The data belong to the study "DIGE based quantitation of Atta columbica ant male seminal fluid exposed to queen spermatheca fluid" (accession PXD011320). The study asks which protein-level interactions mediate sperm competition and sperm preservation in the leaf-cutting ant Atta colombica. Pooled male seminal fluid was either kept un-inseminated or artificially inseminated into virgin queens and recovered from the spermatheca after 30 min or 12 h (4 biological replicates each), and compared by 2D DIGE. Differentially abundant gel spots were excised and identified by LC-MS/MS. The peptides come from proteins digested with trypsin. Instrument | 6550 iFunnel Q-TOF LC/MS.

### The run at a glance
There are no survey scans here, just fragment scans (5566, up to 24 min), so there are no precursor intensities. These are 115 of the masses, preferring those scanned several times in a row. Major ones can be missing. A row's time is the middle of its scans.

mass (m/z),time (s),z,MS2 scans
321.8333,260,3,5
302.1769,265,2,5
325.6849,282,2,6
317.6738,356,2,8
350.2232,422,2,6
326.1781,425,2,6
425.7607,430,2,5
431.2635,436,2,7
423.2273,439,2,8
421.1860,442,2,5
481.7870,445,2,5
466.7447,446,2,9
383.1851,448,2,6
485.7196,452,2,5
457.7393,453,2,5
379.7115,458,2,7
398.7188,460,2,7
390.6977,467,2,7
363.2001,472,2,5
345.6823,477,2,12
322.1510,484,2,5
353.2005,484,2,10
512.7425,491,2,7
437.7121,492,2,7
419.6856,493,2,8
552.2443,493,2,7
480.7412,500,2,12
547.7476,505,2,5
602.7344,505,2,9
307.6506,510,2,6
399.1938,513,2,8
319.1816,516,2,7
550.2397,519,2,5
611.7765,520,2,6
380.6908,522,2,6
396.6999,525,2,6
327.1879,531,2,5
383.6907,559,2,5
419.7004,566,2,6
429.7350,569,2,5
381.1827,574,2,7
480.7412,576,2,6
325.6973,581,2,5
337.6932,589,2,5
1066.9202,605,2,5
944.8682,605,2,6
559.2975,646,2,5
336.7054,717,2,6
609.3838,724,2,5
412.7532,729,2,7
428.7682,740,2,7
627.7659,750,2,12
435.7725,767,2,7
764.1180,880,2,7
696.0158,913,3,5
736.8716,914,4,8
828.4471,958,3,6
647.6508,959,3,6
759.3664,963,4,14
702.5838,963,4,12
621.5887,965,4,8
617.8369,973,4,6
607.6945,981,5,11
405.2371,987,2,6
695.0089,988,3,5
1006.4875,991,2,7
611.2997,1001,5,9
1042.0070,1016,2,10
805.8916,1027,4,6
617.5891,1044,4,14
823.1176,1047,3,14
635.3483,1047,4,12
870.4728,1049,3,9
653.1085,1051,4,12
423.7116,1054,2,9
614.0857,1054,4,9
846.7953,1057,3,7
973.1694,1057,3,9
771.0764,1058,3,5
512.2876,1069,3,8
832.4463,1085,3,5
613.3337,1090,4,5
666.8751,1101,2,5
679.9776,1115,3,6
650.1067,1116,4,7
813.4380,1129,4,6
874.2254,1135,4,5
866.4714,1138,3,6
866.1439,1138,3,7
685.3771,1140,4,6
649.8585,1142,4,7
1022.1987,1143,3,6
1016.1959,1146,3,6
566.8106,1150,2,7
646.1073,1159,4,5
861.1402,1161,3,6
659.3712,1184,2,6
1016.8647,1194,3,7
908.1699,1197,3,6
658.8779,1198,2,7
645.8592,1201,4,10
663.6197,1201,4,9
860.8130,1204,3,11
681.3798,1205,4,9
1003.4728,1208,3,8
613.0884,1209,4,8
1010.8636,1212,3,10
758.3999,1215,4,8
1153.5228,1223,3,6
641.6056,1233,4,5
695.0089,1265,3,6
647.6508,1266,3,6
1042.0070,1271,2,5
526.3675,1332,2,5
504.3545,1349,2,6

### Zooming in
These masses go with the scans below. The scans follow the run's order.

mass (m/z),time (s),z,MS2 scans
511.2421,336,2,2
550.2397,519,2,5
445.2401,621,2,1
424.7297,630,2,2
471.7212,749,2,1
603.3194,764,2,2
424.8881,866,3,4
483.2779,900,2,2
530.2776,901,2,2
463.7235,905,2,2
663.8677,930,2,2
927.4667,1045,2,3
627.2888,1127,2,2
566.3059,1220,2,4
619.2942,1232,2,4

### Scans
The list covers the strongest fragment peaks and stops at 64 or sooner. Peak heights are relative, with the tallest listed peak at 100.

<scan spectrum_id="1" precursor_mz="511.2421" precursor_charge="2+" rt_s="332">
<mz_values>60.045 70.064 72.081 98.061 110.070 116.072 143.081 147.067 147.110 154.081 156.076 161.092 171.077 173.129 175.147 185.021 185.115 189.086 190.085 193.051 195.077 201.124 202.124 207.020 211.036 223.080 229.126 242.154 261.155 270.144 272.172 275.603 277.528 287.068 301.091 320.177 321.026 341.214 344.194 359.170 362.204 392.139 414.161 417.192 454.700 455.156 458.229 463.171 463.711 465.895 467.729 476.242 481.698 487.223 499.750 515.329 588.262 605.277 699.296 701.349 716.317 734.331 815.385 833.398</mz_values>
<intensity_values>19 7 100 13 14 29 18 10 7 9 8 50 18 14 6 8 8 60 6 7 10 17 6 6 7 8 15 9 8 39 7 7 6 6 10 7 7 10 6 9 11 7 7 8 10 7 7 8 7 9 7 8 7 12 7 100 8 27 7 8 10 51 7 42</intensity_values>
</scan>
Peak assignments: 60.045 a1 | 72.081 imm V | 147.110 y1 | 161.092 a2 | 171.077 b2-H2O | 173.129 int TV-CO | 189.086 b2 | 201.124 int TV | 202.124 int TV M+1 | 261.155 y3 | 270.144 b3-H2O | 344.194 y4-H2O | 362.204 y4 | 417.192 b4 | 458.229 y5-H2O | 467.729 y9++ | 476.242 y5 | 588.262 y6-NH3 | 605.277 y6 | 716.317 y7-H2O | 734.331 y7 | 815.385 y8-H2O | 833.398 y8
Peptide candidates:
1) STVEENTGGK (prob. 99%)

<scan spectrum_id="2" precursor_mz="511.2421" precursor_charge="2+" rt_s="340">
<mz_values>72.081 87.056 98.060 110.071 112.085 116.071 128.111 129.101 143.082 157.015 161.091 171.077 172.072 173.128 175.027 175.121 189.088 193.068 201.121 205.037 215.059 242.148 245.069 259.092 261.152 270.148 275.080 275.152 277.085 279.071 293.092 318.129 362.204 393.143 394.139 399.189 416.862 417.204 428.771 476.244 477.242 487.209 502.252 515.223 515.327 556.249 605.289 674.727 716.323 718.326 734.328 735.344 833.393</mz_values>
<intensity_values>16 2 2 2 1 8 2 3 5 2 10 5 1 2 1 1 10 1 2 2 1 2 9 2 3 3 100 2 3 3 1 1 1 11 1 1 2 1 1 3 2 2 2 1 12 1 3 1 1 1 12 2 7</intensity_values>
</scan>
The same precursor as scan 1 and at about the same time. The peaks in common include that scan's b2, y3, y4, y5, y6, y7 and y8.
Peak assignments: 72.081 imm V | 87.056 imm N | 129.101 y1-H2O | 161.091 a2 | 171.077 b2-H2O | 189.088 b2 | 261.152 y3 | 270.148 b3-H2O | 362.204 y4 | 399.189 b4-H2O | 417.204 b4 | 476.244 y5 | 605.289 y6 | 716.323 y7-H2O | 734.328 y7 | 833.393 y8
Peptide candidates:
1) STVEENTGGK (prob. 99%)

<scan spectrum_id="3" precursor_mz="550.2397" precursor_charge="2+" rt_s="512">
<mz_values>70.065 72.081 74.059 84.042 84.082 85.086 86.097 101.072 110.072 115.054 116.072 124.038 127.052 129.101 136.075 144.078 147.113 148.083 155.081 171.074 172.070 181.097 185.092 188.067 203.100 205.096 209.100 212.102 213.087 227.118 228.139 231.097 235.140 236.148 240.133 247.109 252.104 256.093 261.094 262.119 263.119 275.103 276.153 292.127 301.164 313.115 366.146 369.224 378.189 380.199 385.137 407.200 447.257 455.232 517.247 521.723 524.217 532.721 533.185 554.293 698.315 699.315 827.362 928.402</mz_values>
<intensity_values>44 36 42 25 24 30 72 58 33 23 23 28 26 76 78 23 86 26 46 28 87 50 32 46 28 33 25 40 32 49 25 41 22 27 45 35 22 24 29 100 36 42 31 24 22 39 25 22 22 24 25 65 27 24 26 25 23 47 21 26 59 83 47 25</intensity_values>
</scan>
Peak assignments: 74.059 imm T | 84.082 imm K-NH3 | 101.072 imm Q | 129.101 y1-H2O | 136.075 imm Y | 144.078 a2 | 147.113 y1 | 172.070 b2 | 256.093 b3-NH3 | 276.153 y2 | 385.137 b4-NH3 | 407.200 y3 | 517.247 y4-H2O | 521.723 y8++ | 698.315 y5 | 827.362 y6 | 928.402 y7
Peptide candidates:
1) GNTEYQMEK (prob. 99%)

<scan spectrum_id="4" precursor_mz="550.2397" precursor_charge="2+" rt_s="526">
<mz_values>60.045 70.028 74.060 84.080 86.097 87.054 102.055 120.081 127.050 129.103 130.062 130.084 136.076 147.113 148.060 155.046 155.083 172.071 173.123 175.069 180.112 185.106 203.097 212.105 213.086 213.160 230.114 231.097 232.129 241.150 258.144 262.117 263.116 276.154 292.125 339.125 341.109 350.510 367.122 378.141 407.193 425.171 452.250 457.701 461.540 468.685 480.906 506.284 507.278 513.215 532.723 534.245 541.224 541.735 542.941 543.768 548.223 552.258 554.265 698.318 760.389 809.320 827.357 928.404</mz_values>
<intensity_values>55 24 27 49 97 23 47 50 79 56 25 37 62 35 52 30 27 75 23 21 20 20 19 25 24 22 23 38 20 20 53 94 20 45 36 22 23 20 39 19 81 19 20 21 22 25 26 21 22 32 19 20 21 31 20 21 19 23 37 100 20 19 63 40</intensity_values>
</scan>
Same precursor as scan 3 and at about the same time. The peaks in common include that scan's b2, y1, y2, y3, y5, y6 and y7.
Peak assignments: 74.060 imm T | 84.080 imm K-NH3 | 87.054 imm N | 102.055 imm E | 130.084 y1-NH3 | 136.076 imm Y | 147.113 y1 | 155.046 b2-NH3 | 172.071 b2 | 258.144 y2-H2O | 276.154 y2 | 407.193 y3 | 513.215 y8-NH3++ | 698.318 y5 | 827.357 y6 | 928.404 y7
Peptide candidates:
1) GNTEYQMEK (prob. 99%)

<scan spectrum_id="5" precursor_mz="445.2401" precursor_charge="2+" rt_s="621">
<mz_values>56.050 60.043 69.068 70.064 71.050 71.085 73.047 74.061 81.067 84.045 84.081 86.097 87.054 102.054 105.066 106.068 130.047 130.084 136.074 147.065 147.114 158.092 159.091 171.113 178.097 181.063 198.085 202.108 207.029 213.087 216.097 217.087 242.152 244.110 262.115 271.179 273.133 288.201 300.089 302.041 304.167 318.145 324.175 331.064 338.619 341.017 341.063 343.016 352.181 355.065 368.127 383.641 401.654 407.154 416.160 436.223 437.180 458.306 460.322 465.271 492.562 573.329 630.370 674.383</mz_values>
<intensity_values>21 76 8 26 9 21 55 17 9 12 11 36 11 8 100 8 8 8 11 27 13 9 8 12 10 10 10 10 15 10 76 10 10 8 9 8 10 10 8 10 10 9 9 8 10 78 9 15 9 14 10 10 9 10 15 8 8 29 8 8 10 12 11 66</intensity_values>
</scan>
Peak assignments: 60.043 a1 | 74.061 imm T | 84.045 imm Q-NH3 | 86.097 imm L/I | 158.092 y1-NH3 | 198.085 b2-H2O | 216.097 b2 | 271.179 y2-NH3 | 288.201 y2 | 458.306 y4 | 573.329 y5 | 674.383 y6
Peptide candidates:
1) SQTDGIIR (prob. 95%)

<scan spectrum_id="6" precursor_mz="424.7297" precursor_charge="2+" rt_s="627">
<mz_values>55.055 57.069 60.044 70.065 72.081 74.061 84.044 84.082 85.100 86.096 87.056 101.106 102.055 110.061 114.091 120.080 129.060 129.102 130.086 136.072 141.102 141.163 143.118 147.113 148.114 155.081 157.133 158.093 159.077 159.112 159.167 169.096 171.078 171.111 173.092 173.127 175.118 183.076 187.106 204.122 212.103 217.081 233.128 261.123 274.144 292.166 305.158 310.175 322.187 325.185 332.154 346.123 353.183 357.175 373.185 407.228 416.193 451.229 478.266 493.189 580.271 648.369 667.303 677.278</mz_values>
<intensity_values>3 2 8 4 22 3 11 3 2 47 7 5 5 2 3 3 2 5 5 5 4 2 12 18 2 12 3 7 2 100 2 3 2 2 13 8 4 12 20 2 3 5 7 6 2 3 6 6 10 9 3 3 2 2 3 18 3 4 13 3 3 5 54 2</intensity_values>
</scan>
Peak assignments: 70.065 imm P | 84.044 imm E-H2O | 86.096 imm L/I | 101.106 imm K | 102.055 a1 | 129.102 y1-H2O | 130.086 y1-NH3 | 147.113 y1 | 148.114 y1 M+1 | 173.092 a2 | 183.076 b2-H2O | 292.166 y2-H2O | 310.175 y2 | 353.183 b4-H2O | 407.228 y3 | 478.266 y4 | 648.369 y6
Peptide candidates:
1) EAGLAPYK (prob. 99%)

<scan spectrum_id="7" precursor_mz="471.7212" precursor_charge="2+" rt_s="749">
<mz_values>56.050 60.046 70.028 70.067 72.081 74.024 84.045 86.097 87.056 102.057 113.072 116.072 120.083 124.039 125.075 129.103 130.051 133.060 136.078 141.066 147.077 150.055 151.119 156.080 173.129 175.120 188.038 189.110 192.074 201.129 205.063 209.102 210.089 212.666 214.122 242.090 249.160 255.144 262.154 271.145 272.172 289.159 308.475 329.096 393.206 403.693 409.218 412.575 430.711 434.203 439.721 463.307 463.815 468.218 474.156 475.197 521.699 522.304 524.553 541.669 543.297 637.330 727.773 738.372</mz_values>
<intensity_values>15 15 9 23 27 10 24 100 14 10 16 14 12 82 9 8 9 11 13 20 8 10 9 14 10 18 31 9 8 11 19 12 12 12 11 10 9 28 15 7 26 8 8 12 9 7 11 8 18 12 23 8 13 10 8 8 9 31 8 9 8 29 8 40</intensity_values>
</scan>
Peak assignments: 86.097 imm L/I | 120.083 imm F | 141.066 b2-CH4SO | 175.120 y1 | 205.063 b2 | 262.154 y2 | 409.218 y3 | 434.203 y7-H2O++ | 439.721 parent-CH4SO++ | 522.304 y4 | 637.330 y5 | 738.372 y6
Peptide candidates:
1) GM[Oxidation]TDLFSR (prob. 99%)

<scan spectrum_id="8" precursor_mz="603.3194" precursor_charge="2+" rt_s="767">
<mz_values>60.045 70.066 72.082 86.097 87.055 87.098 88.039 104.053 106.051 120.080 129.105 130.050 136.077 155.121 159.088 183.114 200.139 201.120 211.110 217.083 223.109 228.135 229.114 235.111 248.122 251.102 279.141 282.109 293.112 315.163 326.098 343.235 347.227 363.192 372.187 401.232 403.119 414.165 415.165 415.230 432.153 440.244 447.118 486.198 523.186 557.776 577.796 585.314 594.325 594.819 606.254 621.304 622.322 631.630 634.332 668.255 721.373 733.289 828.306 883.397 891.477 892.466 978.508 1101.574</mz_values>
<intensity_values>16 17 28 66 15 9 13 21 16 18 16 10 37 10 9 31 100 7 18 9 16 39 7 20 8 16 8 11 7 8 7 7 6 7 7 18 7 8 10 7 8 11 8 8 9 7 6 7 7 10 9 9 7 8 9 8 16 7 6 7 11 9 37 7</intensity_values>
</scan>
Peak assignments: 60.045 imm S | 86.097 imm L/I | 87.055 a1 | 200.139 a2 | 211.110 b2-NH3 | 228.135 b2 | 315.163 b3 | 347.227 y3 | 372.187 b4 | 594.325 parent-H2O++ | 594.819 parent-NH3++ | 634.332 y6 | 721.373 y7 | 891.477 y9 | 978.508 y10
Peptide candidates:
1) NLSGISSAESLK (prob. 99%)

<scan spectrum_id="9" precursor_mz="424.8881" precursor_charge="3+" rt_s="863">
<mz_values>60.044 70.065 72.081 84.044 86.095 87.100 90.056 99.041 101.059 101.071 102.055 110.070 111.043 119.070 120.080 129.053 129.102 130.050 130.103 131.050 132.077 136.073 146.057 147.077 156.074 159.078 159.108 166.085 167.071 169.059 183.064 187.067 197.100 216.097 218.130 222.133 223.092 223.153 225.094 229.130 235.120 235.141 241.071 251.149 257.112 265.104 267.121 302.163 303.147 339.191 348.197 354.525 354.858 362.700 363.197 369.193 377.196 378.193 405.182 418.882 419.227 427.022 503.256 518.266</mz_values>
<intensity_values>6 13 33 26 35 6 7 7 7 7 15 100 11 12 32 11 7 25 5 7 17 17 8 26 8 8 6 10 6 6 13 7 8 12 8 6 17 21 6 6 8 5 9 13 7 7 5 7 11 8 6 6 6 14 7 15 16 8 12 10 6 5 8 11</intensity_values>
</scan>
Peak assignments: 60.044 imm S | 70.065 imm P | 72.081 imm V | 84.044 imm E-H2O | 86.095 imm L/I | 87.100 imm L/I M+1 | 102.055 a1 | 110.070 imm H | 120.080 imm F | 159.078 a2 | 166.085 y1 | 169.059 b2-H2O | 223.153 int HL-CO | 235.120 int PH | 251.149 int HL | 303.147 y2 | 369.193 y6++ | 405.182 b4-H2O | 418.882 parent-H2O+++ | 503.256 y4 | 518.266 b5-H2O
Peptide candidates:
1) EGVHLPHLSHF (prob. 35%)
2) something unlisted (prob. 65%)

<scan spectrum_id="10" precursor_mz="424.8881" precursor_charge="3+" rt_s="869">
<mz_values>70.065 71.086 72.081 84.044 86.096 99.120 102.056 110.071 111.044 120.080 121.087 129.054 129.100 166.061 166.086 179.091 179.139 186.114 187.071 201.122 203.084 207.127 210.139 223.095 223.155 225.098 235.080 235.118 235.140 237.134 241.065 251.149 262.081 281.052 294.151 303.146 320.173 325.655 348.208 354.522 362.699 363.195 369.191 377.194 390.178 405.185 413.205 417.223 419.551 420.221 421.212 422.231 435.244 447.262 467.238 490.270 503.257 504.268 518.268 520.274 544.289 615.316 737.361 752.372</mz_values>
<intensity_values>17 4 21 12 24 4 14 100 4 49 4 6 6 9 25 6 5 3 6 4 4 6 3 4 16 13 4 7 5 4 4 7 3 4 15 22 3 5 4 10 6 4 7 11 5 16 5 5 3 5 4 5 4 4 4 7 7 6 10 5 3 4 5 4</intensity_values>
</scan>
Peak assignments: 70.065 imm P | 72.081 imm V | 84.044 imm E-H2O | 86.096 imm L/I | 102.056 a1 | 110.071 imm H | 120.080 imm F | 166.086 y1 | 187.071 b2 | 201.122 int LS | 223.155 int HL-CO | 225.098 int SH | 235.118 int PH | 237.134 int VH | 251.149 int HL | 303.146 y2 | 369.191 y6++ | 390.178 y3 | 405.185 b4-H2O | 503.257 y4 | 518.268 b5-H2O | 615.316 b6-H2O | 737.361 y6 | 752.372 b7-H2O
Peptide candidates:
1) EGVHLPHLSHF (prob. 99%)

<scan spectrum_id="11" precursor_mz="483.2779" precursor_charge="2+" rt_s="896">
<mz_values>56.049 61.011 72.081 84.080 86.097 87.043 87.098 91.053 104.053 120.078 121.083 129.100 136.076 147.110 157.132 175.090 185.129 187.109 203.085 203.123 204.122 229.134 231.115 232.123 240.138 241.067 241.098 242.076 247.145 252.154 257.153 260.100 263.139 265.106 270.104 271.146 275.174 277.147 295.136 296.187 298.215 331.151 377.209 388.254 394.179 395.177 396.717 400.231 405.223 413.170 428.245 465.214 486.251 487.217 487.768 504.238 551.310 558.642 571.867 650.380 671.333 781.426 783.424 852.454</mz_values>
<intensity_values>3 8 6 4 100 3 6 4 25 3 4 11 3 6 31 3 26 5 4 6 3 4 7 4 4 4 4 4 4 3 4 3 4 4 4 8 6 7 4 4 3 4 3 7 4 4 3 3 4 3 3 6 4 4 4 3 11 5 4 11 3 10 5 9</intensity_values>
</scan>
Peak assignments: 72.081 imm V | 84.080 imm K-NH3 | 86.097 imm L/I | 104.053 imm M | 129.100 y1-H2O | 136.076 imm Y | 147.110 y1 | 157.132 a2 | 175.090 int AM-CO | 185.129 b2 | 203.085 int AM | 231.115 int MV | 263.139 int VY | 275.174 y3 | 388.254 y4 | 394.179 int MVY | 465.214 int AMVY | 551.310 y5 | 650.380 y6 | 781.426 y7 | 852.454 y8
Peptide candidates:
1) LAMVYLGAK (prob. 99%)

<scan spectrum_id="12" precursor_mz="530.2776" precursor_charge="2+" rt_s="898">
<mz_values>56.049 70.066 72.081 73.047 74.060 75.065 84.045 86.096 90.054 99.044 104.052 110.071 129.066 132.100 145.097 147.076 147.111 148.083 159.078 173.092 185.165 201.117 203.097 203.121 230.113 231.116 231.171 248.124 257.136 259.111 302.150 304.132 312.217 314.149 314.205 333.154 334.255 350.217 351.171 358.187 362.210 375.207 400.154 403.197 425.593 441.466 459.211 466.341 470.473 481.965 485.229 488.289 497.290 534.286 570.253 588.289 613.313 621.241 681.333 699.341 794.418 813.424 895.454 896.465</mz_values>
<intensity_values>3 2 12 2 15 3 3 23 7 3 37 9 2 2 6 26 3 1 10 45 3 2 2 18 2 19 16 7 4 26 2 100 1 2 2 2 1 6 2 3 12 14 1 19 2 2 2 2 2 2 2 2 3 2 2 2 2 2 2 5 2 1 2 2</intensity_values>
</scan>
Peak assignments: 72.081 imm V | 74.060 imm T | 75.065 imm T M+1 | 86.096 imm L/I | 90.054 y1 | 110.071 imm H | 129.066 y2-H2O | 147.076 y2 | 185.165 a2 | 230.113 y3-H2O | 248.124 y3 | 350.217 b3 | 497.290 b4 | 681.333 b6-H2O | 699.341 b6 | 794.418 b7-H2O | 895.454 b8-H2O | 896.465 b8-H2O M+1
Peptide candidates:
1) VLHFDSITGA (prob. 90%)

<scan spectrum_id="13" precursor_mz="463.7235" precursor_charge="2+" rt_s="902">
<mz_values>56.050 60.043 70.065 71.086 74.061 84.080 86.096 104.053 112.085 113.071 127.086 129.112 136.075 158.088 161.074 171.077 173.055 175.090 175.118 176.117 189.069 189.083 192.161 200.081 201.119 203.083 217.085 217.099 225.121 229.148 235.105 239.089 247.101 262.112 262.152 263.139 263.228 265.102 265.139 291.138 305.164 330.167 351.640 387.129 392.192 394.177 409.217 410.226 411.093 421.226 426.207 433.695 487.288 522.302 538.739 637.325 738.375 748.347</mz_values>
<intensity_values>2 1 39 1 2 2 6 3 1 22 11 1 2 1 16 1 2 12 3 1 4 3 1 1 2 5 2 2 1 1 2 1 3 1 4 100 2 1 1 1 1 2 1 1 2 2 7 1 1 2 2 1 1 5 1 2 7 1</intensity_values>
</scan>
Relative to scan 7, the neutral mass is about 16.00 Da lighter. Recurring here: scan 7's y1, y2, y3, y4, y5 and y6. Shifted by that mass: scan 7's b2 to 189.069.
Peak assignments: 60.043 imm S | 74.061 imm T | 86.096 imm L/I | 104.053 imm M | 129.112 imm R | 161.074 a2 | 175.118 y1 | 189.069 b2 | 262.152 y2 | 330.167 int TDL | 387.129 b4-H2O | 392.192 y3-NH3 | 409.217 y3 | 426.207 y7-H2O++ | 522.302 y4 | 637.325 y5 | 738.375 y6
Peptide candidates:
1) GMTDLFSR (prob. 90%)

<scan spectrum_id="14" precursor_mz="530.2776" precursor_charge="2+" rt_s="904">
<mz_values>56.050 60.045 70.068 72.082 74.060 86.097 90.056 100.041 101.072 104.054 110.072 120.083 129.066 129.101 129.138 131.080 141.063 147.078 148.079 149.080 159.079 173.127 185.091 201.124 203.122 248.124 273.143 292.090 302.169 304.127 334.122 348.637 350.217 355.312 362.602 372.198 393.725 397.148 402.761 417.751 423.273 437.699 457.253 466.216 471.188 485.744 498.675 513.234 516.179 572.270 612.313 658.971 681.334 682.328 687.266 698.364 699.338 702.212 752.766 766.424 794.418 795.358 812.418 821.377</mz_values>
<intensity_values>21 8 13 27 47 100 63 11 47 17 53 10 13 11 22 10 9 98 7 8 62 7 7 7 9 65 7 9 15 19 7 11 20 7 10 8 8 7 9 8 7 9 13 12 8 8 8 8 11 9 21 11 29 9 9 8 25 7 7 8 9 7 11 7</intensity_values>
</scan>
Same precursor as scan 12 and at about the same time. The peaks in common include that scan's b3, b6, y1, y2 and y3.
Peak assignments: 60.045 imm S | 72.082 imm V | 74.060 imm T | 86.097 imm L/I | 90.056 y1 | 110.072 imm H | 120.083 imm F | 129.066 y2-H2O | 147.078 y2 | 173.127 int SI-CO | 201.124 int SI | 248.124 y3 | 302.169 int SIT | 350.217 b3 | 485.744 b9++ | 612.313 b5 | 681.334 b6-H2O | 699.338 b6 | 794.418 b7-H2O | 812.418 b7
Peptide candidates:
1) VLHFDSITGA (prob. 99%)

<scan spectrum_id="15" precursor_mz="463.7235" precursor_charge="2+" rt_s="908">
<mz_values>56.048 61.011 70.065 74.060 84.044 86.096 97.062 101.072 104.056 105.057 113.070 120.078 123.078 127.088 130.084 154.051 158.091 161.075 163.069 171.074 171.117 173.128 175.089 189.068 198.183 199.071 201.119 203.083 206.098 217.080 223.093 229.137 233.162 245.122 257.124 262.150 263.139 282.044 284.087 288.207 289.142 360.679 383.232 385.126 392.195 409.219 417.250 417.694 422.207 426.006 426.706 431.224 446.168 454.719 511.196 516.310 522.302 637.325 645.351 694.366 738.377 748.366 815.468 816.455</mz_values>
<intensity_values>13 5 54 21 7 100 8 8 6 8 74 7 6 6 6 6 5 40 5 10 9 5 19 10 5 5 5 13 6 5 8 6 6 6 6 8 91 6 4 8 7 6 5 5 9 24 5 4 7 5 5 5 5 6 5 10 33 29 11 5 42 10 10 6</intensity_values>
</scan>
Same precursor as scan 13 and at about the same time. Recurring here: scan 13's b2, y2, y3, y4, y5 and y6.
Peak assignments: 74.060 imm T | 86.096 imm L/I | 120.078 imm F | 158.091 y1-NH3 | 161.075 a2 | 189.068 b2 | 245.122 y2-NH3 | 262.150 y2 | 392.195 y3-NH3 | 409.219 y3 | 454.719 parent-H2O++ | 522.302 y4 | 637.325 y5 | 738.377 y6
Peptide candidates:
1) GMTDLFSR (prob. 99%)

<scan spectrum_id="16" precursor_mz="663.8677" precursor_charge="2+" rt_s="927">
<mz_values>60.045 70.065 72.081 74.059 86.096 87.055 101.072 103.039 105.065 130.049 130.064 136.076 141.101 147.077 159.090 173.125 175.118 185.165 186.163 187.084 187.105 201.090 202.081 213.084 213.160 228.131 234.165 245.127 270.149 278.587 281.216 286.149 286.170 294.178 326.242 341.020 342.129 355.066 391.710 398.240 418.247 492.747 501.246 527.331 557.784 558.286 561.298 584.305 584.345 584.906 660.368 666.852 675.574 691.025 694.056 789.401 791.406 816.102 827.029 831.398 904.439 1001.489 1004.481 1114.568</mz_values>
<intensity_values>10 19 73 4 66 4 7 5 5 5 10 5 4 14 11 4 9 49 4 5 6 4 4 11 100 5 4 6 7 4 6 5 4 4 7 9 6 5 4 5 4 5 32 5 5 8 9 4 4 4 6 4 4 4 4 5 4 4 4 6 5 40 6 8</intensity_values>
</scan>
Peak assignments: 60.045 imm S | 70.065 imm P | 72.081 imm V | 86.096 imm L/I | 175.118 y1 | 185.165 a2 | 213.084 int PD | 213.160 b2 | 286.149 y2-H2O | 326.242 b3 | 342.129 int PDE | 501.246 y9++ | 557.784 y10++ | 561.298 y5 | 660.368 y6 | 789.401 y7 | 904.439 y8 | 1001.489 y9 | 1114.568 y10
Peptide candidates:
1) VLLPDEVSGLER (prob. 99%)

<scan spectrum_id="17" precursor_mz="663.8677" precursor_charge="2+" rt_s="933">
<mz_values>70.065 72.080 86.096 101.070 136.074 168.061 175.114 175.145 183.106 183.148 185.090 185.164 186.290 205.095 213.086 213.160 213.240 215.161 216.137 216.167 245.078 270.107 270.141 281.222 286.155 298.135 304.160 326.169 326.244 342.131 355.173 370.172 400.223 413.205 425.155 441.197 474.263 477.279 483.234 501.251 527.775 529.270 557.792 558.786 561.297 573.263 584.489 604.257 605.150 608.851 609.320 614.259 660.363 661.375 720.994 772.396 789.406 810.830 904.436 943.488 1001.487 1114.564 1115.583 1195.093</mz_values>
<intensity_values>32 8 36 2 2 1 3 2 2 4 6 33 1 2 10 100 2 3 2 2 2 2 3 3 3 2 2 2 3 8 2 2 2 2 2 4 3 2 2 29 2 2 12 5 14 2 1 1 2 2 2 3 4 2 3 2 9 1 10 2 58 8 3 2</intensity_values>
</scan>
The same precursor as scan 16 and at about the same time. The peaks in common include that scan's y5, y6, y7, y8, y9, y9++, y10 and y10++.
Peak assignments: 70.065 imm P | 72.080 imm V | 86.096 imm L/I | 185.090 int PD-CO | 185.164 a2 | 213.086 int PD | 213.160 b2 | 245.078 int DE | 286.155 y2-H2O | 304.160 y2 | 326.169 int LPD | 326.244 b3 | 342.131 int PDE | 400.223 y3-NH3 | 441.197 int PDEV | 474.263 y4 | 501.251 y9++ | 557.792 y10++ | 561.297 y5 | 660.363 y6 | 772.396 y7-NH3 | 789.406 y7 | 904.436 y8 | 1001.487 y9 | 1114.564 y10
Peptide candidates:
1) VLLPDEVSGLER (prob. 99%)

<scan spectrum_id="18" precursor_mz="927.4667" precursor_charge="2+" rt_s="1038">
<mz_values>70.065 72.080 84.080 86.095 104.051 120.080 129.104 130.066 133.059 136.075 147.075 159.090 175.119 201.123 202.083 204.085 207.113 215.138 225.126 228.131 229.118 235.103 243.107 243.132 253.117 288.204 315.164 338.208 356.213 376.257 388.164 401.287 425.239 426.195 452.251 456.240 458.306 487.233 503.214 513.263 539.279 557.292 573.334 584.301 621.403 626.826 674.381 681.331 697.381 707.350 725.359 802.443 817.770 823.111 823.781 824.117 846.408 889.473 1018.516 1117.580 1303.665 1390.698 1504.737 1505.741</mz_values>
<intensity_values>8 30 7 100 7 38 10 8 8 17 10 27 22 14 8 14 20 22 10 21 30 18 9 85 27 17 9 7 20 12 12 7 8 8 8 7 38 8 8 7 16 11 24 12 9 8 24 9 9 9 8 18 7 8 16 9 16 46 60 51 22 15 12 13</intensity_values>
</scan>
Peak assignments: 70.065 imm P | 72.080 imm V | 84.080 imm K-NH3 | 86.095 imm L/I | 120.080 imm F | 136.075 imm Y | 201.123 a2 | 229.118 b2 | 235.103 y2-H2O | 253.117 y2 | 426.195 int PNDV | 456.240 b4 | 503.214 y4 | 584.301 b5 | 626.826 b11++ | 697.381 b6
Peptide candidates:
1) DILNQITKPNDVYSFS (prob. 80%)
2) something unlisted (prob. 20%)

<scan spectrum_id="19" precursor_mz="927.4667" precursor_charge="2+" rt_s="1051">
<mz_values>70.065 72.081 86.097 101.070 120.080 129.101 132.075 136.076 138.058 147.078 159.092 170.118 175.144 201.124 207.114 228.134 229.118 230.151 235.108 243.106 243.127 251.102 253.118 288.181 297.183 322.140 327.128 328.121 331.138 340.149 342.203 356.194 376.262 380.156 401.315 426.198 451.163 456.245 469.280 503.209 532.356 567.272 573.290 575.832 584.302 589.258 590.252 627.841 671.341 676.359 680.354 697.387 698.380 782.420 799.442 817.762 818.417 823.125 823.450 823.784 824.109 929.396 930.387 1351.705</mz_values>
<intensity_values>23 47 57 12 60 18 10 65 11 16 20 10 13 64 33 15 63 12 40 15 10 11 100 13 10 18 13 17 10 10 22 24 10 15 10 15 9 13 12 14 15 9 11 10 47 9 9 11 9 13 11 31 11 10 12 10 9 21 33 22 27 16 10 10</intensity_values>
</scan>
Peak assignments: 70.065 imm P | 72.081 imm V | 86.097 imm L/I | 101.070 imm Q | 120.080 imm F | 136.076 imm Y | 201.124 a2 | 228.134 int LN | 229.118 b2 | 230.151 int TK | 235.108 y2-H2O | 243.106 int NQ | 251.102 int YS | 253.118 y2 | 322.140 y3-H2O | 327.128 int PND | 340.149 y3 | 342.203 b3 | 356.194 int LNQ | 426.198 int PNDV | 456.245 b4 | 503.209 y4 | 567.272 b5-NH3 | 584.302 b5 | 589.258 int PNDVY | 676.359 b12++ | 680.354 b6-NH3 | 697.387 b6 | 1351.705 b12
Peptide candidates:
1) DILNQITKPNDVYSFS (prob. 99%)

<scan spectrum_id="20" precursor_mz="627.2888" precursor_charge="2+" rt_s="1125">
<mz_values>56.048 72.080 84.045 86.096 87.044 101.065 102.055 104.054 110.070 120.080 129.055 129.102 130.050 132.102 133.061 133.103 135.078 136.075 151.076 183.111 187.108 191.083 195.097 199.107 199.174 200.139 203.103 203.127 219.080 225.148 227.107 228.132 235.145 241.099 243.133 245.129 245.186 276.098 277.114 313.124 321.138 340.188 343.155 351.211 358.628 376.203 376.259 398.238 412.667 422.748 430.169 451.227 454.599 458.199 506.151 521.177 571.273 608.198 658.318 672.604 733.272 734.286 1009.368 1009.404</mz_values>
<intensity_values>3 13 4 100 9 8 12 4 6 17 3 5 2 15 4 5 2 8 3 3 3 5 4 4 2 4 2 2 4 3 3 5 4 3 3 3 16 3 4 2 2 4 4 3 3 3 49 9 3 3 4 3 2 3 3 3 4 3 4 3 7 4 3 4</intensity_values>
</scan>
Peak assignments: 84.045 imm E-H2O | 86.096 imm L/I | 102.055 imm E | 104.054 imm M | 120.080 imm F | 132.102 y1 | 200.139 a2 | 228.132 b2 | 245.186 y2 | 506.151 int QM[Oxidation]DD | 733.272 b6 | 1009.404 b8
Peptide candidates:
1) NLQM[Oxidation]DDFELL (prob. 35%)
2) something unlisted (prob. 65%)

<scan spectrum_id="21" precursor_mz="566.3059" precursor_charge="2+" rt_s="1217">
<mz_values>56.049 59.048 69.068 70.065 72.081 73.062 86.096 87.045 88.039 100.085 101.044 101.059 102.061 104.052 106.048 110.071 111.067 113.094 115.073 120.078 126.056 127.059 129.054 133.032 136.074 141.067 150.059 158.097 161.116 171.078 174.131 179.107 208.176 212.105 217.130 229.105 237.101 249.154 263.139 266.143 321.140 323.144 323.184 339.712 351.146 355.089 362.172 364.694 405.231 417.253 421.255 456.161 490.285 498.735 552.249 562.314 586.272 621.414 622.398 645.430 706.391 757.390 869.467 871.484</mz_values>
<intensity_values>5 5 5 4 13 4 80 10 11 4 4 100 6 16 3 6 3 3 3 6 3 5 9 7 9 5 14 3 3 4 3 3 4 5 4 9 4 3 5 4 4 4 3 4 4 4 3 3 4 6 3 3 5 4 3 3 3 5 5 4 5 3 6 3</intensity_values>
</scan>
Peak assignments: 72.081 imm V | 86.096 imm L/I | 104.052 imm M | 110.071 imm H | 136.074 imm Y | 150.059 y1 | 263.139 y2 | 421.255 b4 | 586.272 int HWVY | 706.391 b6 | 869.467 b7
Peptide candidates:
1) LLGHWVYIM (prob. 45%)
2) something unlisted (prob. 55%)

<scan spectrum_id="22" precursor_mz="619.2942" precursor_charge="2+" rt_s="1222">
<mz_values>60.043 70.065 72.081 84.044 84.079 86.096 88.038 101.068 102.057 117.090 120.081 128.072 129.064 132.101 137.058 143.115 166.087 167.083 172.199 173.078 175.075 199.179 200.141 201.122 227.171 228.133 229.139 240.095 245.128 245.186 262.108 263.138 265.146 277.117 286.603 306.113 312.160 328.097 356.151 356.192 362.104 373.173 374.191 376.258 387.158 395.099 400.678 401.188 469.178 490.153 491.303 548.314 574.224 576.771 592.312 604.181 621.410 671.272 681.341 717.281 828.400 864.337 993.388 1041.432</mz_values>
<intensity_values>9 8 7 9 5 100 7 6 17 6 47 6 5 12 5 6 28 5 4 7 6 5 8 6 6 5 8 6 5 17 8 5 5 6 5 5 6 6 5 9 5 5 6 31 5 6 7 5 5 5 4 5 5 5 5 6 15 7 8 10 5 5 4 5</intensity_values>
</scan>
Peak assignments: 84.044 imm E-H2O | 86.096 imm L/I | 88.038 imm D | 120.081 imm F | 132.101 y1 | 200.141 a2 | 228.133 b2 | 245.186 y2 | 356.192 b3 | 717.281 b6 | 864.337 b7 | 993.388 b8
Peptide candidates:
1) NLQMDDFELL (prob. 65%)
2) something unlisted (prob. 35%)

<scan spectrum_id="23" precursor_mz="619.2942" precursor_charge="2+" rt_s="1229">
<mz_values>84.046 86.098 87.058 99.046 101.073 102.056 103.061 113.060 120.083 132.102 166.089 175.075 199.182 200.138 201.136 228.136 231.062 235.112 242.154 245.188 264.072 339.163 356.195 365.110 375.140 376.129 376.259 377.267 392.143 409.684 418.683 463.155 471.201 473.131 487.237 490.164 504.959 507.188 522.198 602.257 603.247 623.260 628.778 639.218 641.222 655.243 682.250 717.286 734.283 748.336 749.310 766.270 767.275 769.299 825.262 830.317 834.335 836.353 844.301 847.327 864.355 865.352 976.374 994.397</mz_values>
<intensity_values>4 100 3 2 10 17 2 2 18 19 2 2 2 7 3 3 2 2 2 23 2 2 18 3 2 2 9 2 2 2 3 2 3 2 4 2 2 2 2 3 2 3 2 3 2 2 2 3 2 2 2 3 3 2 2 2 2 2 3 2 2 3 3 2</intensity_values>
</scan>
Peak assignments: 86.098 imm L/I | 102.056 imm E | 103.061 imm E M+1 | 120.083 imm F | 132.102 y1 | 200.138 a2 | 228.136 b2 | 231.062 int DD | 245.188 y2 | 339.163 b3-NH3 | 356.195 b3 | 487.237 b4 | 490.164 int QMDD | 602.257 b5 | 717.286 b6 | 847.327 b7-NH3 | 864.355 b7 | 865.352 b7 M+1 | 976.374 b8-NH3
Peptide candidates:
1) NLQMDDFELL (prob. 99%)

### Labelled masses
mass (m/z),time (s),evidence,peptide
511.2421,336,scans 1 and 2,STVEENTGGK
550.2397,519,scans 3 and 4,GNTEYQMEK
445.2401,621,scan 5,SQTDGIIR
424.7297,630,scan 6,EAGLAPYK
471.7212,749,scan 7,GM[Oxidation]TDLFSR
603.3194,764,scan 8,NLSGISSAESLK
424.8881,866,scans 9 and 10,EGVHLPHLSHF
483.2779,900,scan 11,LAMVYLGAK
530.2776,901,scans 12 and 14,VLHFDSITGA
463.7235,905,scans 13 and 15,GMTDLFSR
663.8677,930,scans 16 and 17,VLLPDEVSGLER
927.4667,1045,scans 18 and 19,DILNQITKPNDVYSFS
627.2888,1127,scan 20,NLQM[Oxidation]DDFELL (only a guess)
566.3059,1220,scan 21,LLGHWVYIM (only a guess)
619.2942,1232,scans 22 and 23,NLQMDDFELL